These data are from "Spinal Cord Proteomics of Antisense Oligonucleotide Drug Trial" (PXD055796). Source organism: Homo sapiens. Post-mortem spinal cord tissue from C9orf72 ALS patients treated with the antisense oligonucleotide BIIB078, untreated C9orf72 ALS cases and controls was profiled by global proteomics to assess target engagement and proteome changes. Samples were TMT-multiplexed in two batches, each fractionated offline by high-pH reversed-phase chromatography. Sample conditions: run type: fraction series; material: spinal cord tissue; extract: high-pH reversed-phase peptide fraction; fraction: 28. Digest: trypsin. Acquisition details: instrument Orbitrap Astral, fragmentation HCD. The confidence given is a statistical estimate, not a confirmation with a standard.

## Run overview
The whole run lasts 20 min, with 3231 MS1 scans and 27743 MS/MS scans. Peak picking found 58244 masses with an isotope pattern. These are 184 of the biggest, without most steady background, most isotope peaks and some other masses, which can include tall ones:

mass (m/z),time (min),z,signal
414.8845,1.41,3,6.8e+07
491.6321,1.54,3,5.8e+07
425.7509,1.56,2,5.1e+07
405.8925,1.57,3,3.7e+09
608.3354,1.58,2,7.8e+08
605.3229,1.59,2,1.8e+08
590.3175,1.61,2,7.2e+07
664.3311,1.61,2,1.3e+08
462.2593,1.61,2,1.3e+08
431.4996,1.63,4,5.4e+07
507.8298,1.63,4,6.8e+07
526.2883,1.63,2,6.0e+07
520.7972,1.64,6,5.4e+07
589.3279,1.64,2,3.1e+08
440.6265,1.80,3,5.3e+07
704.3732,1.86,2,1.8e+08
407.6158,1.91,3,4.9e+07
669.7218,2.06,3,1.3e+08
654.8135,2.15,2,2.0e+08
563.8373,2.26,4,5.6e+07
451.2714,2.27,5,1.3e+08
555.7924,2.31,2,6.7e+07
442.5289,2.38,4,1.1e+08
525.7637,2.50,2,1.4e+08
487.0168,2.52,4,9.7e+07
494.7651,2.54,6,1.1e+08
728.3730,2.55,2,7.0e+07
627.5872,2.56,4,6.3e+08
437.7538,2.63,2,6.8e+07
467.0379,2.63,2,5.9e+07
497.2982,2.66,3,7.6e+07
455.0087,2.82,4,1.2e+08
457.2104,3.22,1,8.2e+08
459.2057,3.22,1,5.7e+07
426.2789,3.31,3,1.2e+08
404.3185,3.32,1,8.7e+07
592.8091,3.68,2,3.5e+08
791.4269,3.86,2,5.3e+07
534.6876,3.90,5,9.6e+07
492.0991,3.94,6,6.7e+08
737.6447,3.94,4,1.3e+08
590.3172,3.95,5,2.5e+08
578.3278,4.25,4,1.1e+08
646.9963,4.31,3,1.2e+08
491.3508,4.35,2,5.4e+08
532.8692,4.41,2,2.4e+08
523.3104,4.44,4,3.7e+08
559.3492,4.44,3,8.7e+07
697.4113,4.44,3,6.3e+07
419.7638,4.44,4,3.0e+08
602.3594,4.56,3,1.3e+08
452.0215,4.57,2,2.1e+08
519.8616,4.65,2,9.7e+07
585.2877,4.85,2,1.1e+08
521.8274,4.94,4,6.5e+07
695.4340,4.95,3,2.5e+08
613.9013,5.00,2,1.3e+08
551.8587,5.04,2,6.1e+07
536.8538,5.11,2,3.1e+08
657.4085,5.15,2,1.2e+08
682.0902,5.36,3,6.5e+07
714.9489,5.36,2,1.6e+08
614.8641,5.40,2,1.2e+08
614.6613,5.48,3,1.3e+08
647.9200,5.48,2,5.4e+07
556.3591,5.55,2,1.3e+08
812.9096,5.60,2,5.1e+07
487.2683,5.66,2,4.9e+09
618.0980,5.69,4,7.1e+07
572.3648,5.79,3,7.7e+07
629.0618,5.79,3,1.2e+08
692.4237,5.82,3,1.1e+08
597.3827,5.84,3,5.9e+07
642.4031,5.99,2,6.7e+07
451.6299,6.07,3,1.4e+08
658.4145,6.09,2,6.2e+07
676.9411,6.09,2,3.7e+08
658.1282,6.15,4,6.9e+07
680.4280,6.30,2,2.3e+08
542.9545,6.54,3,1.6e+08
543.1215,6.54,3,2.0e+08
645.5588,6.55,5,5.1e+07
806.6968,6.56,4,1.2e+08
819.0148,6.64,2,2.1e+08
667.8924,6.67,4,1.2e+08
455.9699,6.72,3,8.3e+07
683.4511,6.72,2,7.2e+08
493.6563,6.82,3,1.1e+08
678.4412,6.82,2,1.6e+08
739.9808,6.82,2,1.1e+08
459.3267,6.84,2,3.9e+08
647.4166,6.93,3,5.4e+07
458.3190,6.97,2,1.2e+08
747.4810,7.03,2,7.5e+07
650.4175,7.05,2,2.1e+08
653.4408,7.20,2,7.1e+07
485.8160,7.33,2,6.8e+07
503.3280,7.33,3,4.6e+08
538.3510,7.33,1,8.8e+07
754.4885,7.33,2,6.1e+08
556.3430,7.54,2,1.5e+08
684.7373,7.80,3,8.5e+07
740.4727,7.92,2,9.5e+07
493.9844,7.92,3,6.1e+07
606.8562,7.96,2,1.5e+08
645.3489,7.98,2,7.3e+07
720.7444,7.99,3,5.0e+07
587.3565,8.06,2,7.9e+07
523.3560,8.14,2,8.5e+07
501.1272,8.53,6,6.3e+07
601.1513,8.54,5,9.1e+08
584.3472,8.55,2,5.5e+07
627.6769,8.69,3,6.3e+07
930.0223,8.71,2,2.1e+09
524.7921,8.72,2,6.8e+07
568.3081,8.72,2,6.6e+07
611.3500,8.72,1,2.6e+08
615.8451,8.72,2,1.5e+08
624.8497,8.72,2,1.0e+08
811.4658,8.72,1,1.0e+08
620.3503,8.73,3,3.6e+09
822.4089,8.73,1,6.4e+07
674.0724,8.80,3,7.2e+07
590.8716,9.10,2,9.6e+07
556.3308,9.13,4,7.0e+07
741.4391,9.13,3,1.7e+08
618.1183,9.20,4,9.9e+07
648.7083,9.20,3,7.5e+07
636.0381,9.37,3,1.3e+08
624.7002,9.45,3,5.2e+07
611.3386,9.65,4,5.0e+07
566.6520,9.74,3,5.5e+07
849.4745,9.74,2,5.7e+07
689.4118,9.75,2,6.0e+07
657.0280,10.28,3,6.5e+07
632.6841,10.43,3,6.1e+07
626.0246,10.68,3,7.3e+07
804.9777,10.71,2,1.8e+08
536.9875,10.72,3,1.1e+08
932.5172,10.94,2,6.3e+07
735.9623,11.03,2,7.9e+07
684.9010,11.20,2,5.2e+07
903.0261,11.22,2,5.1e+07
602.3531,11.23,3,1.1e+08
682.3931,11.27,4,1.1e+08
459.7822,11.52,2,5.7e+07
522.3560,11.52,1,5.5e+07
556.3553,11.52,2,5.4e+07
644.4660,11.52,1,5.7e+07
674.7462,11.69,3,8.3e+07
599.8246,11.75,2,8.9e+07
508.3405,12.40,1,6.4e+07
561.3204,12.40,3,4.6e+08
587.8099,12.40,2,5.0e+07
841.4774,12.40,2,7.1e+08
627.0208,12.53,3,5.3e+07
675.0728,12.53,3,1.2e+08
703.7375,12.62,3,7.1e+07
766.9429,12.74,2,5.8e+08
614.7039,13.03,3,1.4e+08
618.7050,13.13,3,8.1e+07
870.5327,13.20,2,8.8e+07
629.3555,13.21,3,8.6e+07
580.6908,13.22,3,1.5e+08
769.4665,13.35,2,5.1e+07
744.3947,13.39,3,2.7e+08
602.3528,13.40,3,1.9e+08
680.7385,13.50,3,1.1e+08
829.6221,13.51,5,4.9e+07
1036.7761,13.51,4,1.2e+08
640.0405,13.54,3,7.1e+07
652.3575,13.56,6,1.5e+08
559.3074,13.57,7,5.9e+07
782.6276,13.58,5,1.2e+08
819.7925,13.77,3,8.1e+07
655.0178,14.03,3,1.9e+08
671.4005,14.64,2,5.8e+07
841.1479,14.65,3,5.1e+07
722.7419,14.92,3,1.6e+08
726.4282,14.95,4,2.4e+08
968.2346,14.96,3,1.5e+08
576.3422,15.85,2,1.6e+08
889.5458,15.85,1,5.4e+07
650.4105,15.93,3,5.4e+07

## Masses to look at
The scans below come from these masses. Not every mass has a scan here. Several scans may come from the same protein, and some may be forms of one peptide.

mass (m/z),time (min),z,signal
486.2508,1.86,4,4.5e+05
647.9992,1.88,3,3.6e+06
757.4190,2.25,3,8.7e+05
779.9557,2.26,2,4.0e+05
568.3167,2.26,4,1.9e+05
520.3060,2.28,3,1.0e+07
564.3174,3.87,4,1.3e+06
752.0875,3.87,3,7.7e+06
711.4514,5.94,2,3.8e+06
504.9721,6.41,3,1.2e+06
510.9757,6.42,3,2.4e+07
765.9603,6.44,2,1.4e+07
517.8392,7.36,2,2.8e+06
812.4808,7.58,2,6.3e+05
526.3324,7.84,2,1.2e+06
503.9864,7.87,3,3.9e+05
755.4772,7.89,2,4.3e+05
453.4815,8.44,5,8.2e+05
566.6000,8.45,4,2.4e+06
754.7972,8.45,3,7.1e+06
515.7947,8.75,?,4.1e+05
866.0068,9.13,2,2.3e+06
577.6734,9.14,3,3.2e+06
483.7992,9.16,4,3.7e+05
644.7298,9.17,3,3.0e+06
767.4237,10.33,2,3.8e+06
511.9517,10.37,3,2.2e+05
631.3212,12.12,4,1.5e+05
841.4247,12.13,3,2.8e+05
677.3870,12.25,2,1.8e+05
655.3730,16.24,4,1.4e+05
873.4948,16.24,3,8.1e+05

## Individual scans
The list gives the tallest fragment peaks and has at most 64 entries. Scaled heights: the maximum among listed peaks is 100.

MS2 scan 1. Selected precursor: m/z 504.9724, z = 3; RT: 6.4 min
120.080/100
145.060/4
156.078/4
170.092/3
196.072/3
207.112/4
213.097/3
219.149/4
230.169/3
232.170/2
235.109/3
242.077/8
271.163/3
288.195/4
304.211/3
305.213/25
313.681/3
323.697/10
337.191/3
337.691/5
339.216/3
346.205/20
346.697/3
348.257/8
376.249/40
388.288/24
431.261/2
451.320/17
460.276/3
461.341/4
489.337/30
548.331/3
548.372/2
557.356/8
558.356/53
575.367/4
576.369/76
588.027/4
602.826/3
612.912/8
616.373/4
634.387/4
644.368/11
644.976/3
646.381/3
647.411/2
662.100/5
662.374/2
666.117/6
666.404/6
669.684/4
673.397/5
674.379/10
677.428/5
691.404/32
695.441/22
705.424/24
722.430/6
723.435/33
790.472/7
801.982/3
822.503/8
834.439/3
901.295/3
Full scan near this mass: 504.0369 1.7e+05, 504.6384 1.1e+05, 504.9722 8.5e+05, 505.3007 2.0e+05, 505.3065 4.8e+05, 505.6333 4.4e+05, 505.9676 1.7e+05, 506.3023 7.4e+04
Proposed sequence: (+304.21)-AISFVGS(-18.01)NK(+304.21)
P(correct): 90%
Source protein: Methylmalonate-semialdehyde/malonate-semialdehyde dehydrogenase [acylating], mitochondrial (ALDH6A1, Q02252)
Ion assignments: 120.080 (Imm-F), 207.112 (int. SF-28), 235.109 (int. SF), 305.213 (cleaved tag), 337.691 (y(4)-17^2), 346.205 (y(4)^2), 348.257 (a(1)), 376.249 (b(1)), 451.320 (y(1)), 461.341 (a(2)), 489.337 (b(2)), 548.331 (y(2)-17), 548.372 (a(3)), 558.356 (b(3)-18), 576.369 (b(3)), 616.373 (y(3)-18), 634.387 (y(3)), 673.397 (y(4)-18), 674.379 (y(4)-17), 691.404 (y(4)), 695.441 (a(4)), 705.424 (b(4)-18), 723.435 (b(4)), 790.472 (y(5)), 822.503 (b(5))

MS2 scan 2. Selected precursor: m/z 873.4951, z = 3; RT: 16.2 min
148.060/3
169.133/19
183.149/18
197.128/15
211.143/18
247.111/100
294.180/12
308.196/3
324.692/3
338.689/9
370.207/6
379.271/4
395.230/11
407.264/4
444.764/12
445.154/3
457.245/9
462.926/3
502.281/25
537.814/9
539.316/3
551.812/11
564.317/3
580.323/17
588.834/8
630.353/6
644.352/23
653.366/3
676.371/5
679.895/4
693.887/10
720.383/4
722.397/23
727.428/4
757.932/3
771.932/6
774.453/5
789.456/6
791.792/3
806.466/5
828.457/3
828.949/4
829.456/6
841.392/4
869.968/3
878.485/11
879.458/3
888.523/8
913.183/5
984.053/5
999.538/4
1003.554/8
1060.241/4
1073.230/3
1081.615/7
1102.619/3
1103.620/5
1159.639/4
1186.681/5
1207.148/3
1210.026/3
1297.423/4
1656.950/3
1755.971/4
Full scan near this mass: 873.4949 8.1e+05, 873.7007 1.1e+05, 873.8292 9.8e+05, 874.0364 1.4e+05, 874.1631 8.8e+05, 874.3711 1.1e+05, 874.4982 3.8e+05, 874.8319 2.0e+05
Proposed sequence: (+304.21)-YAHLVDVGQVGVNVPIPVPLPM
P(correct): 99%
Source protein: Methylmalonate-semialdehyde/malonate-semialdehyde dehydrogenase [acylating], mitochondrial (ALDH6A1, Q02252)
Ion assignments: 169.133 (int. VP-28), 183.149 (int. PI-28), 197.128 (int. VP), 211.143 (int. PI), 247.111 (y(2)), 294.180 (int. PVP), 308.196 (int. PIP), 338.689 (b(3)^2), 370.207 (int. VGVN), 395.230 (b(4)^2), 407.264 (int. VPIP), 444.764 (b(5)^2), 457.245 (y(4)), 502.281 (b(6)^2), 539.316 (b(2)), 551.812 (b(7)^2), 580.323 (b(8)^2), 644.352 (b(9)^2), 653.366 (y(6)), 676.371 (b(3)), 693.887 (b(10)^2), 722.397 (b(11)^2), 771.932 (b(12)^2), 789.456 (b(4)), 828.949 (b(13)^2), 829.456 (b(13)^2+i), 869.968 (b(14)-17^2), 878.485 (b(14)^2), 888.523 (b(5)), 1003.554 (b(6)), 1081.615 (b(18)^2), 1102.619 (b(7)), 1159.639 (b(8)), 1186.681 (b(20)^2), 1755.971 (b(14))

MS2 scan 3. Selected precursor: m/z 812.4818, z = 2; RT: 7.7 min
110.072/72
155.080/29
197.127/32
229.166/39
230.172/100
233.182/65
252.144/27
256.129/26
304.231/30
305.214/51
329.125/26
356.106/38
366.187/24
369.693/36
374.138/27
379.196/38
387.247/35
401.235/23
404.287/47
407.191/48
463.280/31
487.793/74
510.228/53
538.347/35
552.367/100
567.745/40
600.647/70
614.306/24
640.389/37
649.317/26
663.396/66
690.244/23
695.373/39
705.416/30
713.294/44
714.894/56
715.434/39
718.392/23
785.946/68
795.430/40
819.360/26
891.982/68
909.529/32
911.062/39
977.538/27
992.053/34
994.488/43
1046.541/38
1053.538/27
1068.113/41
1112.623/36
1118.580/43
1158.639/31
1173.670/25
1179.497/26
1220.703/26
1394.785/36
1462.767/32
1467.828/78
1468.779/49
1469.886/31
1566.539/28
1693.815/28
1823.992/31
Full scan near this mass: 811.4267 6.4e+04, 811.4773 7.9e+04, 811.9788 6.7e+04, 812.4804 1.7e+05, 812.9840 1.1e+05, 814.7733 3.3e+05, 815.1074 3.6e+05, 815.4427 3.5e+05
Proposed sequence: (+304.21)-VSTAFVYTK(+304.21)
P(correct): 90%
Source protein: Apolipoprotein B-100 (APOB, P04114)
Ion assignments: 305.214 (cleaved tag), 404.287 (b(1)), 552.367 (y(2)), 663.396 (b(4)), 715.434 (y(3)), 909.529 (b(6)), 1173.670 (b(8)), 1220.703 (y(8))

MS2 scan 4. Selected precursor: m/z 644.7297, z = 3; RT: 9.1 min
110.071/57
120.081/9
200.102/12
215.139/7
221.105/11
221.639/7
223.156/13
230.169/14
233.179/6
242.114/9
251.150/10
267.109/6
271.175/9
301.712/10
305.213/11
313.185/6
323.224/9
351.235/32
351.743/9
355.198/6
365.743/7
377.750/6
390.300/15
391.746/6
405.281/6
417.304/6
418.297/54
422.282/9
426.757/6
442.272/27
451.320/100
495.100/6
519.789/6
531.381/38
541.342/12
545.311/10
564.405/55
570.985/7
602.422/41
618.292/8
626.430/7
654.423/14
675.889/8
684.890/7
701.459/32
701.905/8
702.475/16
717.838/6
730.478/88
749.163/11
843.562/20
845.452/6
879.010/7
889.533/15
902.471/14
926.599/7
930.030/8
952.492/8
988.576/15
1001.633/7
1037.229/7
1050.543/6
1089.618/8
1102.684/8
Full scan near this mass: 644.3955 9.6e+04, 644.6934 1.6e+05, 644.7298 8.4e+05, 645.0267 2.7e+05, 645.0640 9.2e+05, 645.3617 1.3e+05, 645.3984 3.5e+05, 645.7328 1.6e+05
Proposed sequence: (+304.21)-ILAQITGTEHLK(+304.21)
P(correct): 99%
Source protein: PDZ and LIM domain protein 5 (PDLIM5, Q96HC4)
Ion assignments: 110.071 (Imm-H), 200.102 (int. AQ), 215.139 (int. IT), 223.156 (int. HL-28), 251.150 (int. HL), 267.109 (int. EH), 305.213 (cleaved tag), 313.185 (int. LAQ), 351.235 (y(3)^2), 390.300 (a(1)), 418.297 (b(1)), 451.320 (y(1)), 531.381 (b(2)), 545.311 (y(7)^2), 564.405 (y(2)), 602.422 (b(3)), 675.889 (b(10)-18^2), 684.890 (b(10)^2), 701.459 (y(3)), 730.478 (b(4)), 843.562 (b(5)), 926.599 (b(6)-18), 988.576 (y(6)), 1001.633 (b(7)), 1089.618 (y(7)), 1102.684 (b(8))

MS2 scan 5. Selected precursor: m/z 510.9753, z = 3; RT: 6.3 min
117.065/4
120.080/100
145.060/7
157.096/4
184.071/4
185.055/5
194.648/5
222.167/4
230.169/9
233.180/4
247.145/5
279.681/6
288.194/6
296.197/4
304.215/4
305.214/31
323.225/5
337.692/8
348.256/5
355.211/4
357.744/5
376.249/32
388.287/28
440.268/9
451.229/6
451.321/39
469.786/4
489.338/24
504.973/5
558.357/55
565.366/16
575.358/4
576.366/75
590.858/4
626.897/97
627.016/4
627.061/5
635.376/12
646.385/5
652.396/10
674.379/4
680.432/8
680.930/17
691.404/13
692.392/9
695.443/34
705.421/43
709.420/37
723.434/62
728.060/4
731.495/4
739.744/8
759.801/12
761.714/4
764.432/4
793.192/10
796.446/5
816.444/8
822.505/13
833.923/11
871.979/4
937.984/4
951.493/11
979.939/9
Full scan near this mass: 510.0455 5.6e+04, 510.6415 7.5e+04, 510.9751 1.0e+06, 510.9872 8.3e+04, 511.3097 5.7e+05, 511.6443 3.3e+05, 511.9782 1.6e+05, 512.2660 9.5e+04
Relative to scan 1, this peptide measures about 18.01 Da heavier. The peaks in common include that scan's b(1), b(2), b(3), b(4), b(5) and y(1). Shifted by that mass, divided by the ion's charge: that scan's y(3) to 652.396, y(4) to 709.420, y(4)^2 to 355.211.
Proposed sequence: (+304.21)-AISFVGSNK(+304.21)
P(correct): 99%
Source protein: Methylmalonate-semialdehyde/malonate-semialdehyde dehydrogenase [acylating], mitochondrial (ALDH6A1, Q02252)
Ion assignments: 117.065 (int. GS-28), 120.080 (Imm-F), 145.060 (int. GS), 157.096 (int. VG), 247.145 (int. FV), 305.214 (cleaved tag), 348.256 (a(1)), 355.211 (y(4)^2), 376.249 (b(1)), 451.321 (y(1)), 489.338 (b(2)), 504.973 (precursor-18^3), 558.357 (b(3)-18), 565.366 (y(2)), 576.366 (b(3)), 635.376 (y(3)-17), 652.396 (y(3)), 691.404 (y(4)-18), 692.392 (y(4)-17), 695.443 (a(4)), 705.421 (b(4)-18), 709.420 (y(4)), 723.434 (b(4)), 822.505 (b(5))

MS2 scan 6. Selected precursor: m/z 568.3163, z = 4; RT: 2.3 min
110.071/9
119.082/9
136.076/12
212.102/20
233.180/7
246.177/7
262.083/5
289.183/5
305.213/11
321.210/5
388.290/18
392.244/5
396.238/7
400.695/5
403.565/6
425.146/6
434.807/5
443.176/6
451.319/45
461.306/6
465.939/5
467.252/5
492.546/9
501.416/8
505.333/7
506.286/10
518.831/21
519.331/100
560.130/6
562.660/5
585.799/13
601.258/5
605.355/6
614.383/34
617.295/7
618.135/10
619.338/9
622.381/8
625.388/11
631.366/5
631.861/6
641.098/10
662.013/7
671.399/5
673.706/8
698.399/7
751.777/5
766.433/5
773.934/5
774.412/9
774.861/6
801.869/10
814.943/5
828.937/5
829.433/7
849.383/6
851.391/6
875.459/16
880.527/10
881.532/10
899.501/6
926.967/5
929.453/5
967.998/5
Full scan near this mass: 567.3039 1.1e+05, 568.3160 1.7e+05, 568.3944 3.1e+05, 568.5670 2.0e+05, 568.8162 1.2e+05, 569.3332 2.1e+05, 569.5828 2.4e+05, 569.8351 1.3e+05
Proposed sequence: (+304.21)-SNVK(+304.21)PNM(+15.99)TC(+57.02)YK(+304.21)
P(correct): 90%
Alternative assignments: (+304.21)-SNVK(+304.21)P(+15.99)NMTC(+57.02)YK(+304.21) (confidence 10%)
These differ only in where the modification sits.
Source protein: Methylmalonate-semialdehyde/malonate-semialdehyde dehydrogenase [acylating], mitochondrial (ALDH6A1, Q02252)
Ion assignments (best match): 136.076 (Imm-Y), 305.213 (cleaved tag), 392.244 (b(1)), 425.146 (int. TC(+57.02)Y), 451.319 (y(1)), 506.286 (b(2)), 519.331 (b(4)^2), 605.355 (b(3)), 614.383 (y(2)), 617.295 (y(7)^2), 698.399 (b(7)^2), 774.412 (y(3)), 828.937 (b(9)^2), 829.433 (b(9)^2+i), 875.459 (y(4))

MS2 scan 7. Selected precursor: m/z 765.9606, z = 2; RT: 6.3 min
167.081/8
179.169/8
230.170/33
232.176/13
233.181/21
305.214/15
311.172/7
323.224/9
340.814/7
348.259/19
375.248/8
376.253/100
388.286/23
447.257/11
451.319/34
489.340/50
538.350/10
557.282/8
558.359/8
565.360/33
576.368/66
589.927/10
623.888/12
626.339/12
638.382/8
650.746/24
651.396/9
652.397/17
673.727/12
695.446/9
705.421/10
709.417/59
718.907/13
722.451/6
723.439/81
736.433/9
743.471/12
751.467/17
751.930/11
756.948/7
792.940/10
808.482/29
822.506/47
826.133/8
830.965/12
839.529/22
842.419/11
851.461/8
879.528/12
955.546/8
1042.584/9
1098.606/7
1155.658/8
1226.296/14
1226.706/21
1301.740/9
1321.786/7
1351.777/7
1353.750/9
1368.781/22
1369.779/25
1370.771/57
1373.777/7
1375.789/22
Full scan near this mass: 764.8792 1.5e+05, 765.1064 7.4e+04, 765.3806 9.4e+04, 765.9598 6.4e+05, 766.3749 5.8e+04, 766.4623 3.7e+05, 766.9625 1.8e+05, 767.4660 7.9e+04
Same neutral mass as scan 5, at another charge and at about the same time. The peaks in common include that scan's b(2), b(3), b(4), b(5), y(1), y(2), y(3) and y(4).
Proposed sequence: (+304.21)-AISFVGSNK(+304.21)
P(correct): 99%
Source protein: Methylmalonate-semialdehyde/malonate-semialdehyde dehydrogenase [acylating], mitochondrial (ALDH6A1, Q02252)
Ion assignments: 305.214 (cleaved tag), 348.259 (a(1)), 376.253 (b(1)), 447.257 (int. ISFV), 451.319 (y(1)), 489.340 (b(2)), 558.359 (b(3)-18), 565.360 (y(2)), 576.368 (b(3)), 652.397 (y(3)), 695.446 (a(4)), 705.421 (b(4)-18), 709.417 (y(4)), 723.439 (b(4)), 756.948 (precursor-18^2), 808.482 (y(5)), 822.506 (b(5)), 879.528 (b(6)), 955.546 (y(6)), 1042.584 (y(7)), 1155.658 (y(8))

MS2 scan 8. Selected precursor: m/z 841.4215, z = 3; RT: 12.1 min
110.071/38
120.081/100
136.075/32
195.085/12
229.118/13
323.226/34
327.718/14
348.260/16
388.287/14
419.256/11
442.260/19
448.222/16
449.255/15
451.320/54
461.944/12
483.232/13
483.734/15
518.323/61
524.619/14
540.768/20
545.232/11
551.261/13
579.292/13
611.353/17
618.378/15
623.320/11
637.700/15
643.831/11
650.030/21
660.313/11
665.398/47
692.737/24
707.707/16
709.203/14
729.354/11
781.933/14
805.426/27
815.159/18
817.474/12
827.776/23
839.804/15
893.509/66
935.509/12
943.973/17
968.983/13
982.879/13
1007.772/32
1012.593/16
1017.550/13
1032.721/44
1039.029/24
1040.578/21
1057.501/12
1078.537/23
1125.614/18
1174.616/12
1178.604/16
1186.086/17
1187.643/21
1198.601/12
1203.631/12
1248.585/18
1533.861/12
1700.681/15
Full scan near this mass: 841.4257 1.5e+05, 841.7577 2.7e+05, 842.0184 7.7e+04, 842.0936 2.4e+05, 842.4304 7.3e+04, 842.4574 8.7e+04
Proposed sequence: (+304.21)-NVFVEFYAPWC(+57.02)GHC(+57.02)K(+304.21)
P(correct): 99%
Source protein: Protein disulfide-isomerase (P4HB, P07237)
Ion assignments: 110.071 (Imm-H), 120.081 (Imm-F), 136.075 (Imm-Y), 419.256 (b(1)), 451.320 (y(1)), 483.232 (y(5)^2), 483.734 (y(5)^2+i), 518.323 (b(2)), 611.353 (y(2)), 660.313 (y(8)^2), 665.398 (b(3)), 805.426 (y(4)), 893.509 (b(5)), 1040.578 (b(6)), 1203.631 (b(7)), 1248.585 (y(7))

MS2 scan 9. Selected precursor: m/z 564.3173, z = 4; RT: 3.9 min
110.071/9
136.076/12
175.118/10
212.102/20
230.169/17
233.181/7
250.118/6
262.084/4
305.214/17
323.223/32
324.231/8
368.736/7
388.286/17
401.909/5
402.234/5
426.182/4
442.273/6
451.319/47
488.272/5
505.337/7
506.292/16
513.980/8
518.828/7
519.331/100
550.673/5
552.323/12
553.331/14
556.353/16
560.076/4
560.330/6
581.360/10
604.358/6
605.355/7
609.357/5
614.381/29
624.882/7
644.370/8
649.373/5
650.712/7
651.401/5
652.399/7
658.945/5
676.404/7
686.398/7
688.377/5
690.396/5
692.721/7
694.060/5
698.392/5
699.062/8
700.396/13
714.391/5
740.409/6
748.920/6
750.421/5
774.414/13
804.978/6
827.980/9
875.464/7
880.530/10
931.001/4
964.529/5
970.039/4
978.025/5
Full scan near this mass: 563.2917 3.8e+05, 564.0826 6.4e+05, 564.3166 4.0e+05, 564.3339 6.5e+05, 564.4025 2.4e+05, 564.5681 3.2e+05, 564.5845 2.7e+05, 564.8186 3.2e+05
Compared with scan 6, this peptide measures about 16.00 Da lighter. Recurring here: scan 6's b(2), b(3), b(4)^2, y(1), y(2), y(3) and y(4). Moved by the same mass, divided by the ion's charge: scan 6's b(7)^2 to 690.396.
Proposed sequence: (+304.21)-SNVK(+304.21)PNMTC(+57.02)YK(+304.21)
P(correct): 99%
Source protein: Methylmalonate-semialdehyde/malonate-semialdehyde dehydrogenase [acylating], mitochondrial (ALDH6A1, Q02252)
Ion assignments: 136.076 (Imm-Y), 305.214 (cleaved tag), 451.319 (y(1)), 488.272 (b(2)-18), 506.292 (b(2)), 519.331 (b(4)^2), 605.355 (b(3)), 614.381 (y(2)), 624.882 (b(6)^2), 690.396 (b(7)^2), 774.414 (y(3)), 875.464 (y(4))

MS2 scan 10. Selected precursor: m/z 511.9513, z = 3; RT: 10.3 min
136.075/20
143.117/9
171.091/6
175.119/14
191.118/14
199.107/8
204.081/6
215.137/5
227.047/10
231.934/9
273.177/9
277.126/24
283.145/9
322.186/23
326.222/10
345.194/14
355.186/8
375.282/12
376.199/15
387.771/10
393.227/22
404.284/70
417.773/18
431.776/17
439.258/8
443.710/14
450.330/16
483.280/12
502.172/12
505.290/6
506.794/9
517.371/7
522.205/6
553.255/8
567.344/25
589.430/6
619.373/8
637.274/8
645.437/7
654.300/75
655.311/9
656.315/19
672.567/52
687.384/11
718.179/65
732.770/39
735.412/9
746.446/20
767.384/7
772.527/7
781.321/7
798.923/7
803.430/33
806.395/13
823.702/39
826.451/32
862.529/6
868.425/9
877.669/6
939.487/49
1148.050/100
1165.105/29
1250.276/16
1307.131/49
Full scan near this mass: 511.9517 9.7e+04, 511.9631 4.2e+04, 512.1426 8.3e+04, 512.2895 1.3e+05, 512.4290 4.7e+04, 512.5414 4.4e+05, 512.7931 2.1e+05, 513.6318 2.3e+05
Proposed sequence: (+304.21)-VYVTLTC(+57.02)AFR
P(correct): 99%
Source protein: S-arrestin (SAG, P10523) (or a close relative)
Ion assignments: 136.075 (Imm-Y), 175.119 (y(1)), 322.186 (y(2)), 376.199 (y(3)-17), 393.227 (y(3)), 404.284 (b(1)), 553.255 (y(4)), 567.344 (b(2)), 637.274 (y(5)-17), 654.300 (y(5)), 767.384 (y(6)), 862.529 (b(5)-18), 868.425 (y(7))

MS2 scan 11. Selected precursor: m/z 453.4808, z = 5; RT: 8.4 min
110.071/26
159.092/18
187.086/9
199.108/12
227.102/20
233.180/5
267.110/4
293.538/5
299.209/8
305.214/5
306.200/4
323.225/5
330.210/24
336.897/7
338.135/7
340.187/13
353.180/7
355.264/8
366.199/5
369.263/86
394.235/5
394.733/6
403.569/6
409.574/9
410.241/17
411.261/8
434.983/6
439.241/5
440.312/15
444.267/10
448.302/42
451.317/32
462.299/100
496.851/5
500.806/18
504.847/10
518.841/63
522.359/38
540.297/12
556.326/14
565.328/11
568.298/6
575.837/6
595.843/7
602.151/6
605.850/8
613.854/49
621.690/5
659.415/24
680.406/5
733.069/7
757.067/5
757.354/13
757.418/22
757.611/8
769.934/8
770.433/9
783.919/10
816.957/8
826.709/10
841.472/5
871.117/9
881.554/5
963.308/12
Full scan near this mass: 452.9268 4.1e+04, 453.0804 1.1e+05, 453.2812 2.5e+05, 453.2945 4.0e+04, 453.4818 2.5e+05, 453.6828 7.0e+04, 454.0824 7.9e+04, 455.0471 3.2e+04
Proposed sequence: (+304.21)-K(+304.21)WLPELVEHAK(+304.21) picked at isotope +1
P(correct): 99%
Source protein: Methylmalonate-semialdehyde/malonate-semialdehyde dehydrogenase [acylating], mitochondrial (ALDH6A1, Q02252)
Ion assignments: 110.071 (Imm-H), 159.092 (Imm-W), 199.108 (int. PE-28), 227.102 (int. PE), 267.110 (int. EH), 305.214 (cleaved tag), 330.210 (y(3)^2), 340.187 (int. LPE), 369.263 (b(1)^2), 394.733 (y(4)^2), 409.574 (y(8)^3), 444.267 (y(5)^2), 451.317 (y(1)), 462.299 (b(2)^2), 500.806 (y(6)^2), 518.841 (b(3)^2), 522.359 (y(2)), 556.326 (y(7)-18^2), 565.328 (y(7)^2), 568.298 (int. PELVE), 613.854 (y(8)^2), 659.415 (y(3))

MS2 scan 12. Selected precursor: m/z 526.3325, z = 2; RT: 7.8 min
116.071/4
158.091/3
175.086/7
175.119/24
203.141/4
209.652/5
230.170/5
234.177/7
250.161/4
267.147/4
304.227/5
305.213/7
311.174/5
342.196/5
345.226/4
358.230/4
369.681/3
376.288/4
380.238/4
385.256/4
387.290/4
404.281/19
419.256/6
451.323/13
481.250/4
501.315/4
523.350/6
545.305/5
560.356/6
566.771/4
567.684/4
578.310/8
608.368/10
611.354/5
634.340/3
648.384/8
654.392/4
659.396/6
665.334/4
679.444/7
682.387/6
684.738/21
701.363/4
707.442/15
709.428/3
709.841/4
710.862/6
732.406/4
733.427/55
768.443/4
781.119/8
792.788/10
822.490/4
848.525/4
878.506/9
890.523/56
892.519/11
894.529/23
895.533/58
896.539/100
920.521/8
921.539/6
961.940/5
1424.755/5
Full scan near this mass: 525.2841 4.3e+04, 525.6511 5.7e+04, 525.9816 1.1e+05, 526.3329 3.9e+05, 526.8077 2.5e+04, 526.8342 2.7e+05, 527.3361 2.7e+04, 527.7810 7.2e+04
Proposed sequence: none found

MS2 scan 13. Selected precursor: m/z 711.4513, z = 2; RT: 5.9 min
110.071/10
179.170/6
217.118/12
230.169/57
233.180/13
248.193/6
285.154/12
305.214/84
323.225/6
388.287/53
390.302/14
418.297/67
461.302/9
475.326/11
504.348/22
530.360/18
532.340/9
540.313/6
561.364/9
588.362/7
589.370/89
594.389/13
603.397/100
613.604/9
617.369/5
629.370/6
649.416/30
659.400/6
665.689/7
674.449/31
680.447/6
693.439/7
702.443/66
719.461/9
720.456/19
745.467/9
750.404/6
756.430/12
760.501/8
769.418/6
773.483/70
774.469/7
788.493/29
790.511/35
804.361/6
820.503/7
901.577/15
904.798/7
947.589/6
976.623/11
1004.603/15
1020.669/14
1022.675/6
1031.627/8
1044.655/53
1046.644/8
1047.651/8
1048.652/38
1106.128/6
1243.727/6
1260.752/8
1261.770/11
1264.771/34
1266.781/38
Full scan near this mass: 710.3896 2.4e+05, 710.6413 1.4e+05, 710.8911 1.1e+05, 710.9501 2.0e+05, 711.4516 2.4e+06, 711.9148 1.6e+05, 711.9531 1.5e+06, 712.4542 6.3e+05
Proposed sequence: (+304.21)-LGNLAK(+304.21)PT
P(correct): 98%
Source protein: Myelin P2 protein (PMP2, P02689)
Ion assignments: 217.118 (y(2)), 285.154 (int. GNL), 305.214 (cleaved tag), 390.302 (a(1)), 418.297 (b(1)), 561.364 (a(3)), 589.370 (b(3)), 594.389 (b(6)-18^2), 603.397 (b(6)^2), 649.416 (y(3)), 674.449 (a(4)), 702.443 (b(4)), 720.456 (y(4)), 773.483 (b(5)), 947.589 (y(6)), 1004.603 (y(7))

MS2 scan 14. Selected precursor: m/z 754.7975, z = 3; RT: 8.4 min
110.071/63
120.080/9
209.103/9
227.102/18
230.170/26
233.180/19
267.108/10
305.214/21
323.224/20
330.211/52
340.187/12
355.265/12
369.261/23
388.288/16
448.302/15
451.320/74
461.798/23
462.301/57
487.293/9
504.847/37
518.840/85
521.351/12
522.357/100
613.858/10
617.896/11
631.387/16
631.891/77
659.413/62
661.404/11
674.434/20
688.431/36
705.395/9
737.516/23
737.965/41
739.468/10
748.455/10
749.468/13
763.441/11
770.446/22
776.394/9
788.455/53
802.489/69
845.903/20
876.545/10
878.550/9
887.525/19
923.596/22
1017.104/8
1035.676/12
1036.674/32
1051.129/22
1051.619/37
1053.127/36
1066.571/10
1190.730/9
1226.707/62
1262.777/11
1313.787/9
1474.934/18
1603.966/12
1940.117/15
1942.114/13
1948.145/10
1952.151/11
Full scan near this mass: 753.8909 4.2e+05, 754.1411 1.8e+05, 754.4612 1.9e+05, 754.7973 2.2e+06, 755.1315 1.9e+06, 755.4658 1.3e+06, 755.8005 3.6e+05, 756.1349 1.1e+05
Proposed sequence: (+304.21)-K(+304.21)WLPELVEHAK(+304.21)
P(correct): 99%
Source protein: Methylmalonate-semialdehyde/malonate-semialdehyde dehydrogenase [acylating], mitochondrial (ALDH6A1, Q02252)
Ion assignments: 110.071 (Imm-H), 209.103 (int. HA), 227.102 (int. PE), 267.108 (int. EH), 305.214 (cleaved tag), 330.211 (y(3)^2), 340.187 (int. LPE), 369.261 (b(1)^2), 451.320 (y(1)), 462.301 (b(2)^2), 518.840 (b(3)^2), 522.357 (y(2)), 613.858 (y(8)^2), 631.891 (b(5)^2), 659.413 (y(3)), 688.431 (b(6)^2), 737.516 (b(1)), 737.965 (b(7)^2), 763.441 (y(10)^2), 770.446 (y(4)-18), 788.455 (y(4)), 802.489 (b(8)^2), 887.525 (y(5)), 923.596 (b(2)), 1036.674 (b(3)), 1226.707 (y(8)), 1262.777 (b(5)), 1474.934 (b(7)), 1603.966 (b(8))

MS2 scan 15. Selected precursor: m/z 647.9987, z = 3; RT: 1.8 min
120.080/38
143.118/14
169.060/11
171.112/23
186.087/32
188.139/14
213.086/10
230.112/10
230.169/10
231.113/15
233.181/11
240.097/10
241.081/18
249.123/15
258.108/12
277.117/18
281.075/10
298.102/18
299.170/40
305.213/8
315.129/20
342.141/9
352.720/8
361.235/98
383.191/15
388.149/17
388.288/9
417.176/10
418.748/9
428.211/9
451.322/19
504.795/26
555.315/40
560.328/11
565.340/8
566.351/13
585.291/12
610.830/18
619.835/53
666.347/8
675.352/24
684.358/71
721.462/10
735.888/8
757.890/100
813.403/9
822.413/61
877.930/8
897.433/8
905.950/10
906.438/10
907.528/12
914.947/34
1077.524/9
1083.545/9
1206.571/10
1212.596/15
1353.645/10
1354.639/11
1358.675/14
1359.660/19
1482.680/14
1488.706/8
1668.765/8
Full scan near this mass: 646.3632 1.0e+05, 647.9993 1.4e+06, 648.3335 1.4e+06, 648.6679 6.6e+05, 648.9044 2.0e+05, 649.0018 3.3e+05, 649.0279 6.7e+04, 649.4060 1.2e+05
Proposed sequence: LGQEFEETTADNRK(+304.21)
P(correct): 99%
Source protein: Myelin P2 protein (PMP2, P02689)
Ion assignments: 120.080 (Imm-F), 143.118 (a(2)), 171.112 (b(2)), 186.087 (int. GQ), 230.112 (int. QE-28), 240.097 (int. QE-18), 249.123 (int. EF-28), 258.108 (int. QE), 277.117 (int. EF), 299.170 (b(3)), 305.213 (cleaved tag), 315.129 (int. GQE), 352.720 (y(3)-17^2), 361.235 (y(3)^2), 418.748 (y(4)^2), 428.211 (b(4)), 451.322 (y(1)), 504.795 (y(6)^2), 555.315 (y(7)^2), 610.830 (y(8)-18^2), 619.835 (y(8)^2), 675.352 (y(9)-18^2), 684.358 (y(9)^2), 721.462 (y(3)), 757.890 (y(10)^2), 813.403 (y(11)-18^2), 822.413 (y(11)^2), 877.930 (y(12)-17^2), 905.950 (y(13)-18^2), 906.438 (y(13)-17^2), 907.528 (y(5)), 914.947 (y(13)^2)

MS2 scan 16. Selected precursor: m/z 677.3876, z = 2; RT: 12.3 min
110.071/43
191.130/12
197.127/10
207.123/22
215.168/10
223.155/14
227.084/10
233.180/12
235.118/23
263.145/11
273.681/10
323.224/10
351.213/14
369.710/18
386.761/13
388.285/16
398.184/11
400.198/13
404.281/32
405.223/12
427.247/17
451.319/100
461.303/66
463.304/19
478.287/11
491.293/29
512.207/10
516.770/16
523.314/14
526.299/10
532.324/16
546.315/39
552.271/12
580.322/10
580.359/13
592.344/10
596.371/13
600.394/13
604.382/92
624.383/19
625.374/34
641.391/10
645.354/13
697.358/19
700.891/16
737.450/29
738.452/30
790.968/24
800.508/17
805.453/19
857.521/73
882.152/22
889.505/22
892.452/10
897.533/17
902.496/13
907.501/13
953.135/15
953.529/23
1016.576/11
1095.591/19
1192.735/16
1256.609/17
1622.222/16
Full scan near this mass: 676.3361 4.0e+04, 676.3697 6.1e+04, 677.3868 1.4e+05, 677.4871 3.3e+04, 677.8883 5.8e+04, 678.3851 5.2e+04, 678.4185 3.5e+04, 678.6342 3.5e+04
Proposed sequence: (+304.21)-WLPVGPHIM
P(correct): 99%
Source protein: Thiol S-methyltransferase TMT1B (TMT1B, Q6UX53)
Ion assignments: 110.071 (Imm-H), 263.145 (y(2)), 400.198 (y(3)), 405.223 (int. GPHI), 463.304 (a(1)), 491.293 (b(1)), 546.315 (b(7)^2), 604.382 (b(2)), 800.508 (b(4)), 857.521 (b(5))

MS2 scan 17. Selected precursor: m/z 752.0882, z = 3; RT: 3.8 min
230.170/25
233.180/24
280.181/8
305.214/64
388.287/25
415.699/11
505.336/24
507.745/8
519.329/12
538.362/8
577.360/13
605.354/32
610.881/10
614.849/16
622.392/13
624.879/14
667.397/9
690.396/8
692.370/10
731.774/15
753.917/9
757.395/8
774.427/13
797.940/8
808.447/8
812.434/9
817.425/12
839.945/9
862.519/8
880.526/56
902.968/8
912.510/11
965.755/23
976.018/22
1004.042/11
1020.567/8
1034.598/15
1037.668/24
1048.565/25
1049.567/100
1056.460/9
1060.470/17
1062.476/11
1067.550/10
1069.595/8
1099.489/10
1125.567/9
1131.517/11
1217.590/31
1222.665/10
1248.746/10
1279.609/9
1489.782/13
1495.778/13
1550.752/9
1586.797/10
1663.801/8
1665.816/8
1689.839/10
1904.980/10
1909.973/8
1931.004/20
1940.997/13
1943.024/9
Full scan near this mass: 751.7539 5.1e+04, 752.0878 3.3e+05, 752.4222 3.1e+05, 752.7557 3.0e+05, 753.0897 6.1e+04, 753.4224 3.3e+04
Same neutral mass as scan 9, at another charge and at about the same time. Shared peaks include that scan's b(3), b(4)^2, b(6)^2 and b(7)^2.
Proposed sequence: (+304.21)-SNVK(+304.21)PNMTC(+57.02)YK(+304.21)
P(correct): 70%
Alternative assignments: other (confidence 30%)
Source protein: Methylmalonate-semialdehyde/malonate-semialdehyde dehydrogenase [acylating], mitochondrial (ALDH6A1, Q02252), if the peptide is right
Ion assignments: 305.214 (cleaved tag), 519.329 (b(4)^2), 577.360 (a(3)), 605.354 (b(3)), 624.879 (b(6)^2), 690.396 (b(7)^2), 1217.590 (y(7)), 1248.746 (b(6))

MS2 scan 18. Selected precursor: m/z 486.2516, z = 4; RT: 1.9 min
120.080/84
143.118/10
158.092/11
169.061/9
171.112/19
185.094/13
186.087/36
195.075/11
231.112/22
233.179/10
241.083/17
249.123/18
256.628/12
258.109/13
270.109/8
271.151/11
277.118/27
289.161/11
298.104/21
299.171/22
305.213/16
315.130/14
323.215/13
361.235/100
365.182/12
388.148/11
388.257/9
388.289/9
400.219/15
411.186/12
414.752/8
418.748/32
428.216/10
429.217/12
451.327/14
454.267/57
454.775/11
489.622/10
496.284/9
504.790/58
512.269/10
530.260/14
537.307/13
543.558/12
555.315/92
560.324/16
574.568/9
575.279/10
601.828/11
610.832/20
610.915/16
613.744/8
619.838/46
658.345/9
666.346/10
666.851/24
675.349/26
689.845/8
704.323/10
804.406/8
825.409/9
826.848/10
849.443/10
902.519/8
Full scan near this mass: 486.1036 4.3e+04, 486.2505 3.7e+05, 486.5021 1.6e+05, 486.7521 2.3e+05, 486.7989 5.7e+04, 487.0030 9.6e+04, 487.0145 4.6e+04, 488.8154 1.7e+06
The same neutral mass as scan 15, at another charge and at about the same time. The peaks in common include that scan's b(2), b(3), b(4), y(3)^2, y(4)^2, y(6)^2, y(7)^2 and y(8)^2.
Proposed sequence: LGQEFEETTADNRK(+304.21)
P(correct): 99%
Source protein: Myelin P2 protein (PMP2, P02689)
Ion assignments: 120.080 (Imm-F), 143.118 (a(2)), 158.092 (int. GQ-28), 171.112 (b(2)), 186.087 (int. GQ), 249.123 (int. EF-28), 258.109 (int. QE), 271.151 (int. NR), 277.118 (int. EF), 299.171 (b(3)), 305.213 (cleaved tag), 315.130 (int. GQE), 361.235 (y(3)^2), 400.219 (a(4)), 411.186 (b(4)-17), 418.748 (y(4)^2), 428.216 (b(4)), 454.267 (y(5)^2), 496.284 (y(6)-17^2), 504.790 (y(6)^2), 555.315 (y(7)^2), 575.279 (b(5)), 610.832 (y(8)-18^2), 619.838 (y(8)^2), 675.349 (y(9)-18^2), 704.323 (b(6))

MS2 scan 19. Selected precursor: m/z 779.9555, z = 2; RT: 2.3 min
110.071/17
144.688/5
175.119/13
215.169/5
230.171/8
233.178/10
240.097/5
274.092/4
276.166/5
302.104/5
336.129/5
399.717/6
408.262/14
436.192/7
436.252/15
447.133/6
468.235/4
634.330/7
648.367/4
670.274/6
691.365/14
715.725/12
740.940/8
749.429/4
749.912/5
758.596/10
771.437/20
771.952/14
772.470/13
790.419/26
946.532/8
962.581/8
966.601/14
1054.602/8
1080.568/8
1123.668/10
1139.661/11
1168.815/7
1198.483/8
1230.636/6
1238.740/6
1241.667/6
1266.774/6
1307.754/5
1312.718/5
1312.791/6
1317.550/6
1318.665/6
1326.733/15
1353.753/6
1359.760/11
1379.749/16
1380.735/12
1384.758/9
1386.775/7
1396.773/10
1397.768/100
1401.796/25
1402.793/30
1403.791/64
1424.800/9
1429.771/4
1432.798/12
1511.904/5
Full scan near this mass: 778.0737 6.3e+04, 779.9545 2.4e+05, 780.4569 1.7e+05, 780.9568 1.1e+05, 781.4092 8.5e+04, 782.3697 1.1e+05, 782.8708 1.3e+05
Proposed sequence: (+304.21)-MK(+304.21)GVVC(+57.02)TR
P(correct): 90%
Source protein: Myelin P2 protein (PMP2, P02689)
Ion assignments: 175.119 (y(1)), 276.166 (y(2)), 408.262 (a(1)), 436.192 (y(3)), 436.252 (b(1)), 634.330 (y(5)), 691.365 (y(6)), 771.437 (precursor-17^2), 1123.668 (y(7))

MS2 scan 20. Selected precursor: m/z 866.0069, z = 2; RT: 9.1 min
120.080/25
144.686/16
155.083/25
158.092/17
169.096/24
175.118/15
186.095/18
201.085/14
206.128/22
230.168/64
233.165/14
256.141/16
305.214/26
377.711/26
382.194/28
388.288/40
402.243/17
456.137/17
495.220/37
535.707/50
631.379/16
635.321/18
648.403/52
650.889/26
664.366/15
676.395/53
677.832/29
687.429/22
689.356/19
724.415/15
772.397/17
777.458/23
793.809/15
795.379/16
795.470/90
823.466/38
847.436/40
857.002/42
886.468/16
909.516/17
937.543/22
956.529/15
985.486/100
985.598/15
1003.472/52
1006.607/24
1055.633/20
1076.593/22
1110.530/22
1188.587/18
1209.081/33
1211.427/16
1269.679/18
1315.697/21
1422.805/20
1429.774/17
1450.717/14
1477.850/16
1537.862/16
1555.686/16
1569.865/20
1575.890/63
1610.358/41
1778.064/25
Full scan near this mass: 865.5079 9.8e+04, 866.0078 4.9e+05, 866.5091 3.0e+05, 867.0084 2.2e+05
Proposed sequence: (+42.01)-SNK(+304.21)FLGTWK(+304.21)
P(correct): 90%
Source protein: Myelin P2 protein (PMP2, P02689)
Ion assignments: 120.080 (Imm-F), 305.214 (cleaved tag), 648.403 (a(3)), 676.395 (b(3)), 777.458 (y(4)-18), 795.470 (y(4)), 823.466 (b(4)), 857.002 (precursor-18^2), 1055.633 (y(6)), 1076.593 (b(7)-18)

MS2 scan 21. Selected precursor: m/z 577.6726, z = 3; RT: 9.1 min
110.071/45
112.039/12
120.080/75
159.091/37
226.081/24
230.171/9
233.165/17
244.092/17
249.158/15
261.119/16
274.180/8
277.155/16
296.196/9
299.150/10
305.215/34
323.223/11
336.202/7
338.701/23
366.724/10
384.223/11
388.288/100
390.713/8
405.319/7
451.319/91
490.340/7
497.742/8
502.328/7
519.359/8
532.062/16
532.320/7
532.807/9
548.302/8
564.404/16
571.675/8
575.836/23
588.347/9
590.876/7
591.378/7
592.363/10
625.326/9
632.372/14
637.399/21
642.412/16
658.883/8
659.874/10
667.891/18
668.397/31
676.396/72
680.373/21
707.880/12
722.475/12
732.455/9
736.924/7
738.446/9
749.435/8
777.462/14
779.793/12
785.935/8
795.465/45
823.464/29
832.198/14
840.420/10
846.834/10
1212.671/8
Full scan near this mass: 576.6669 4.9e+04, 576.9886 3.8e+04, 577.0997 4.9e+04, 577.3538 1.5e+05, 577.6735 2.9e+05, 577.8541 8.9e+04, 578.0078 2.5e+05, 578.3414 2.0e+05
Same neutral mass as scan 20, in a different charge state and at about the same time. Shared peaks include that scan's b(3), b(4) and y(4).
Proposed sequence: (+42.01)-SNK(+304.21)FLGTWK(+304.21)
P(correct): 99%
Source protein: Myelin P2 protein (PMP2, P02689)
Ion assignments: 120.080 (Imm-F), 159.091 (Imm-W), 226.081 (b(2)-18), 244.092 (b(2)), 305.215 (cleaved tag), 338.701 (b(3)^2), 451.319 (y(1)), 571.675 (precursor-18^3), 637.399 (y(2)), 676.396 (b(3)), 738.446 (y(3)), 777.462 (y(4)-18), 795.465 (y(4)), 823.464 (b(4))

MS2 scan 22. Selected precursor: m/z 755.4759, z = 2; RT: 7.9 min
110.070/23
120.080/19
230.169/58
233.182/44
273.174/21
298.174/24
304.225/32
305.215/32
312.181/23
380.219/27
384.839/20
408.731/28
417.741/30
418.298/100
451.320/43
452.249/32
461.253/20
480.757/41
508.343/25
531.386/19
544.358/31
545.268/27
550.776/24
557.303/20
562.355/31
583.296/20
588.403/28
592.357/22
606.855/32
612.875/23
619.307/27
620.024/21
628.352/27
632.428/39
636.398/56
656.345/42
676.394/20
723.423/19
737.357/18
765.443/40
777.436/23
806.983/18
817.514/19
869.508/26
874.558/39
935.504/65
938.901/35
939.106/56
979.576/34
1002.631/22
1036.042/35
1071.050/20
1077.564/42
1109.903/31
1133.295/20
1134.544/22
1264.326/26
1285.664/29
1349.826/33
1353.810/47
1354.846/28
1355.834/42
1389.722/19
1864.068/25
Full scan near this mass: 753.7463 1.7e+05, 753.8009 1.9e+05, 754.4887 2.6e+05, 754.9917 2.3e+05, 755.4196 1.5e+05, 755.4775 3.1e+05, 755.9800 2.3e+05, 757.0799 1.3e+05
Proposed sequence: (+304.21)-LITLEQGK(+304.21)
P(correct): 99%
Source protein: Methylmalonate-semialdehyde/malonate-semialdehyde dehydrogenase [acylating], mitochondrial (ALDH6A1, Q02252)
Ion assignments: 305.215 (cleaved tag), 418.298 (b(1)), 451.320 (y(1)), 508.343 (y(2)), 531.386 (b(2)), 632.428 (b(3)), 636.398 (y(3)), 765.443 (y(4)), 874.558 (b(5)), 979.576 (y(6))

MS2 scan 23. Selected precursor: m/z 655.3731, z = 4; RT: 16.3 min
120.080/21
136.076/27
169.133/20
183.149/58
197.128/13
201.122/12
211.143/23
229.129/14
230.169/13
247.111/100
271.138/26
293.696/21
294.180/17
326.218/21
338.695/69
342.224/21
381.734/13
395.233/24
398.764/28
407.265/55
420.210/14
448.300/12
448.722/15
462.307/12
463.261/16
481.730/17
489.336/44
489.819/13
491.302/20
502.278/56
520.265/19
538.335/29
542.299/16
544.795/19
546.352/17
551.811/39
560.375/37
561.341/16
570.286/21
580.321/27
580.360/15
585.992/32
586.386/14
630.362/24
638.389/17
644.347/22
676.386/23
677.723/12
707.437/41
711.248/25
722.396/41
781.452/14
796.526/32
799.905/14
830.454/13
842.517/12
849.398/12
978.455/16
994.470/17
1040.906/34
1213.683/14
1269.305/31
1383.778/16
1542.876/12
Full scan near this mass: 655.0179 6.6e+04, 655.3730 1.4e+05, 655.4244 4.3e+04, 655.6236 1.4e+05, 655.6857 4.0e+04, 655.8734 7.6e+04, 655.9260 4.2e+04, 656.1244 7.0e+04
Same neutral mass as scan 2, in a different charge state and at about the same time. Shared peaks include scan 2's b(3)^2, b(4)^2, b(6)^2, b(7)^2, b(8)^2, b(9)^2, b(11)^2 and y(2).
Proposed sequence: (+304.21)-YAHLVDVGQVGVNVPIPVPLPM
P(correct): 75%
Alternative assignments: other (confidence 25%)
Source protein: Methylmalonate-semialdehyde/malonate-semialdehyde dehydrogenase [acylating], mitochondrial (ALDH6A1, Q02252), if the peptide is right
Ion assignments: 136.076 (Imm-Y), 247.111 (y(2)), 271.138 (int. GVN), 294.180 (int. PVP), 338.695 (b(3)^2), 395.233 (b(4)^2), 407.265 (int. VPIP), 502.278 (b(6)^2), 551.811 (b(7)^2), 580.321 (b(8)^2), 644.347 (b(9)^2), 676.386 (b(3)), 722.396 (b(11)^2), 1542.876 (b(12))

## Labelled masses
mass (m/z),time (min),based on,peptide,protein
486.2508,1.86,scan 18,LGQEFEETTADNRK(+304.21),PMP2
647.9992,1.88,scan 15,LGQEFEETTADNRK(+304.21),PMP2
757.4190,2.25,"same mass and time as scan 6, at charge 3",(+304.21)-SNVK(+304.21)PNM(+15.99)TC(+57.02)YK(+304.21) (site uncertain),ALDH6A1
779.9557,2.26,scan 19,(+304.21)-MK(+304.21)GVVC(+57.02)TR,PMP2
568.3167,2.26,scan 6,(+304.21)-SNVK(+304.21)PNM(+15.99)TC(+57.02)YK(+304.21) (site uncertain),ALDH6A1
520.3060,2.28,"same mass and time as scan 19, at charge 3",(+304.21)-MK(+304.21)GVVC(+57.02)TR,PMP2
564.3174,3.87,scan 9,(+304.21)-SNVK(+304.21)PNMTC(+57.02)YK(+304.21),ALDH6A1
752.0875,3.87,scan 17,(+304.21)-SNVK(+304.21)PNMTC(+57.02)YK(+304.21) (uncertain),"ALDH6A1, if the peptide is right"
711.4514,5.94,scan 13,(+304.21)-LGNLAK(+304.21)PT,PMP2
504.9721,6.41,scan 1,(+304.21)-AISFVGS(-18.01)NK(+304.21),ALDH6A1
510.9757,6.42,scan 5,(+304.21)-AISFVGSNK(+304.21),ALDH6A1
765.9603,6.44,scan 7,(+304.21)-AISFVGSNK(+304.21),ALDH6A1
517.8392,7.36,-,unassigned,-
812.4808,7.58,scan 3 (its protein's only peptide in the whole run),(+304.21)-VSTAFVYTK(+304.21),APOB (rests on one peptide)
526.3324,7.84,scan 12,unassigned,-
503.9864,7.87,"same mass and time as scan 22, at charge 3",(+304.21)-LITLEQGK(+304.21),ALDH6A1
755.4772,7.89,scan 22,(+304.21)-LITLEQGK(+304.21),ALDH6A1
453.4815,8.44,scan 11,(+304.21)-K(+304.21)WLPELVEHAK(+304.21) picked at isotope +1,ALDH6A1
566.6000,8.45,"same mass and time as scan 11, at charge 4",(+304.21)-K(+304.21)WLPELVEHAK(+304.21) picked at isotope +1,ALDH6A1
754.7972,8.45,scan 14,(+304.21)-K(+304.21)WLPELVEHAK(+304.21),ALDH6A1
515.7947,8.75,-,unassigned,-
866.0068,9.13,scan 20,(+42.01)-SNK(+304.21)FLGTWK(+304.21),PMP2
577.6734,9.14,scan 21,(+42.01)-SNK(+304.21)FLGTWK(+304.21),PMP2
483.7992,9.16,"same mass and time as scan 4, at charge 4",(+304.21)-ILAQITGTEHLK(+304.21),PDLIM5
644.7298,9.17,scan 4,(+304.21)-ILAQITGTEHLK(+304.21),PDLIM5
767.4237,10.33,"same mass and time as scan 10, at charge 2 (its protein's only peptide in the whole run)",(+304.21)-VYVTLTC(+57.02)AFR,SAG (or a close relative) (rests on one peptide)
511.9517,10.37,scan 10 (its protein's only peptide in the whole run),(+304.21)-VYVTLTC(+57.02)AFR,SAG (or a close relative) (rests on one peptide)
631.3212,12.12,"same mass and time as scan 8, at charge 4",(+304.21)-NVFVEFYAPWC(+57.02)GHC(+57.02)K(+304.21),P4HB
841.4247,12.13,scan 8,(+304.21)-NVFVEFYAPWC(+57.02)GHC(+57.02)K(+304.21),P4HB
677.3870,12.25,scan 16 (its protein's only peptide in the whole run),(+304.21)-WLPVGPHIM,TMT1B (rests on one peptide)
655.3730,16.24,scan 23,(+304.21)-YAHLVDVGQVGVNVPIPVPLPM (uncertain),"ALDH6A1, if the peptide is right"
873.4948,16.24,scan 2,(+304.21)-YAHLVDVGQVGVNVPIPVPLPM,ALDH6A1

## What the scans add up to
- Scans 1, 2, 5, 6, 7, 9, 11, 14 and 22: 5 peptides of Methylmalonate-semialdehyde/malonate-semialdehyde dehydrogenase [acylating], mitochondrial (ALDH6A1, Q02252). These scans cover residues 122-129, 256-264, 331-341, 405-415 and 460-481 of its 535 residues. Scans 17 and 23 may belong here too.
- Scans 13, 15, 18, 19, 20 and 21: 4 peptides of Myelin P2 protein (PMP2, P02689). These scans cover residues 2-10, 33-40, 67-80 and 120-127 of its 132 residues.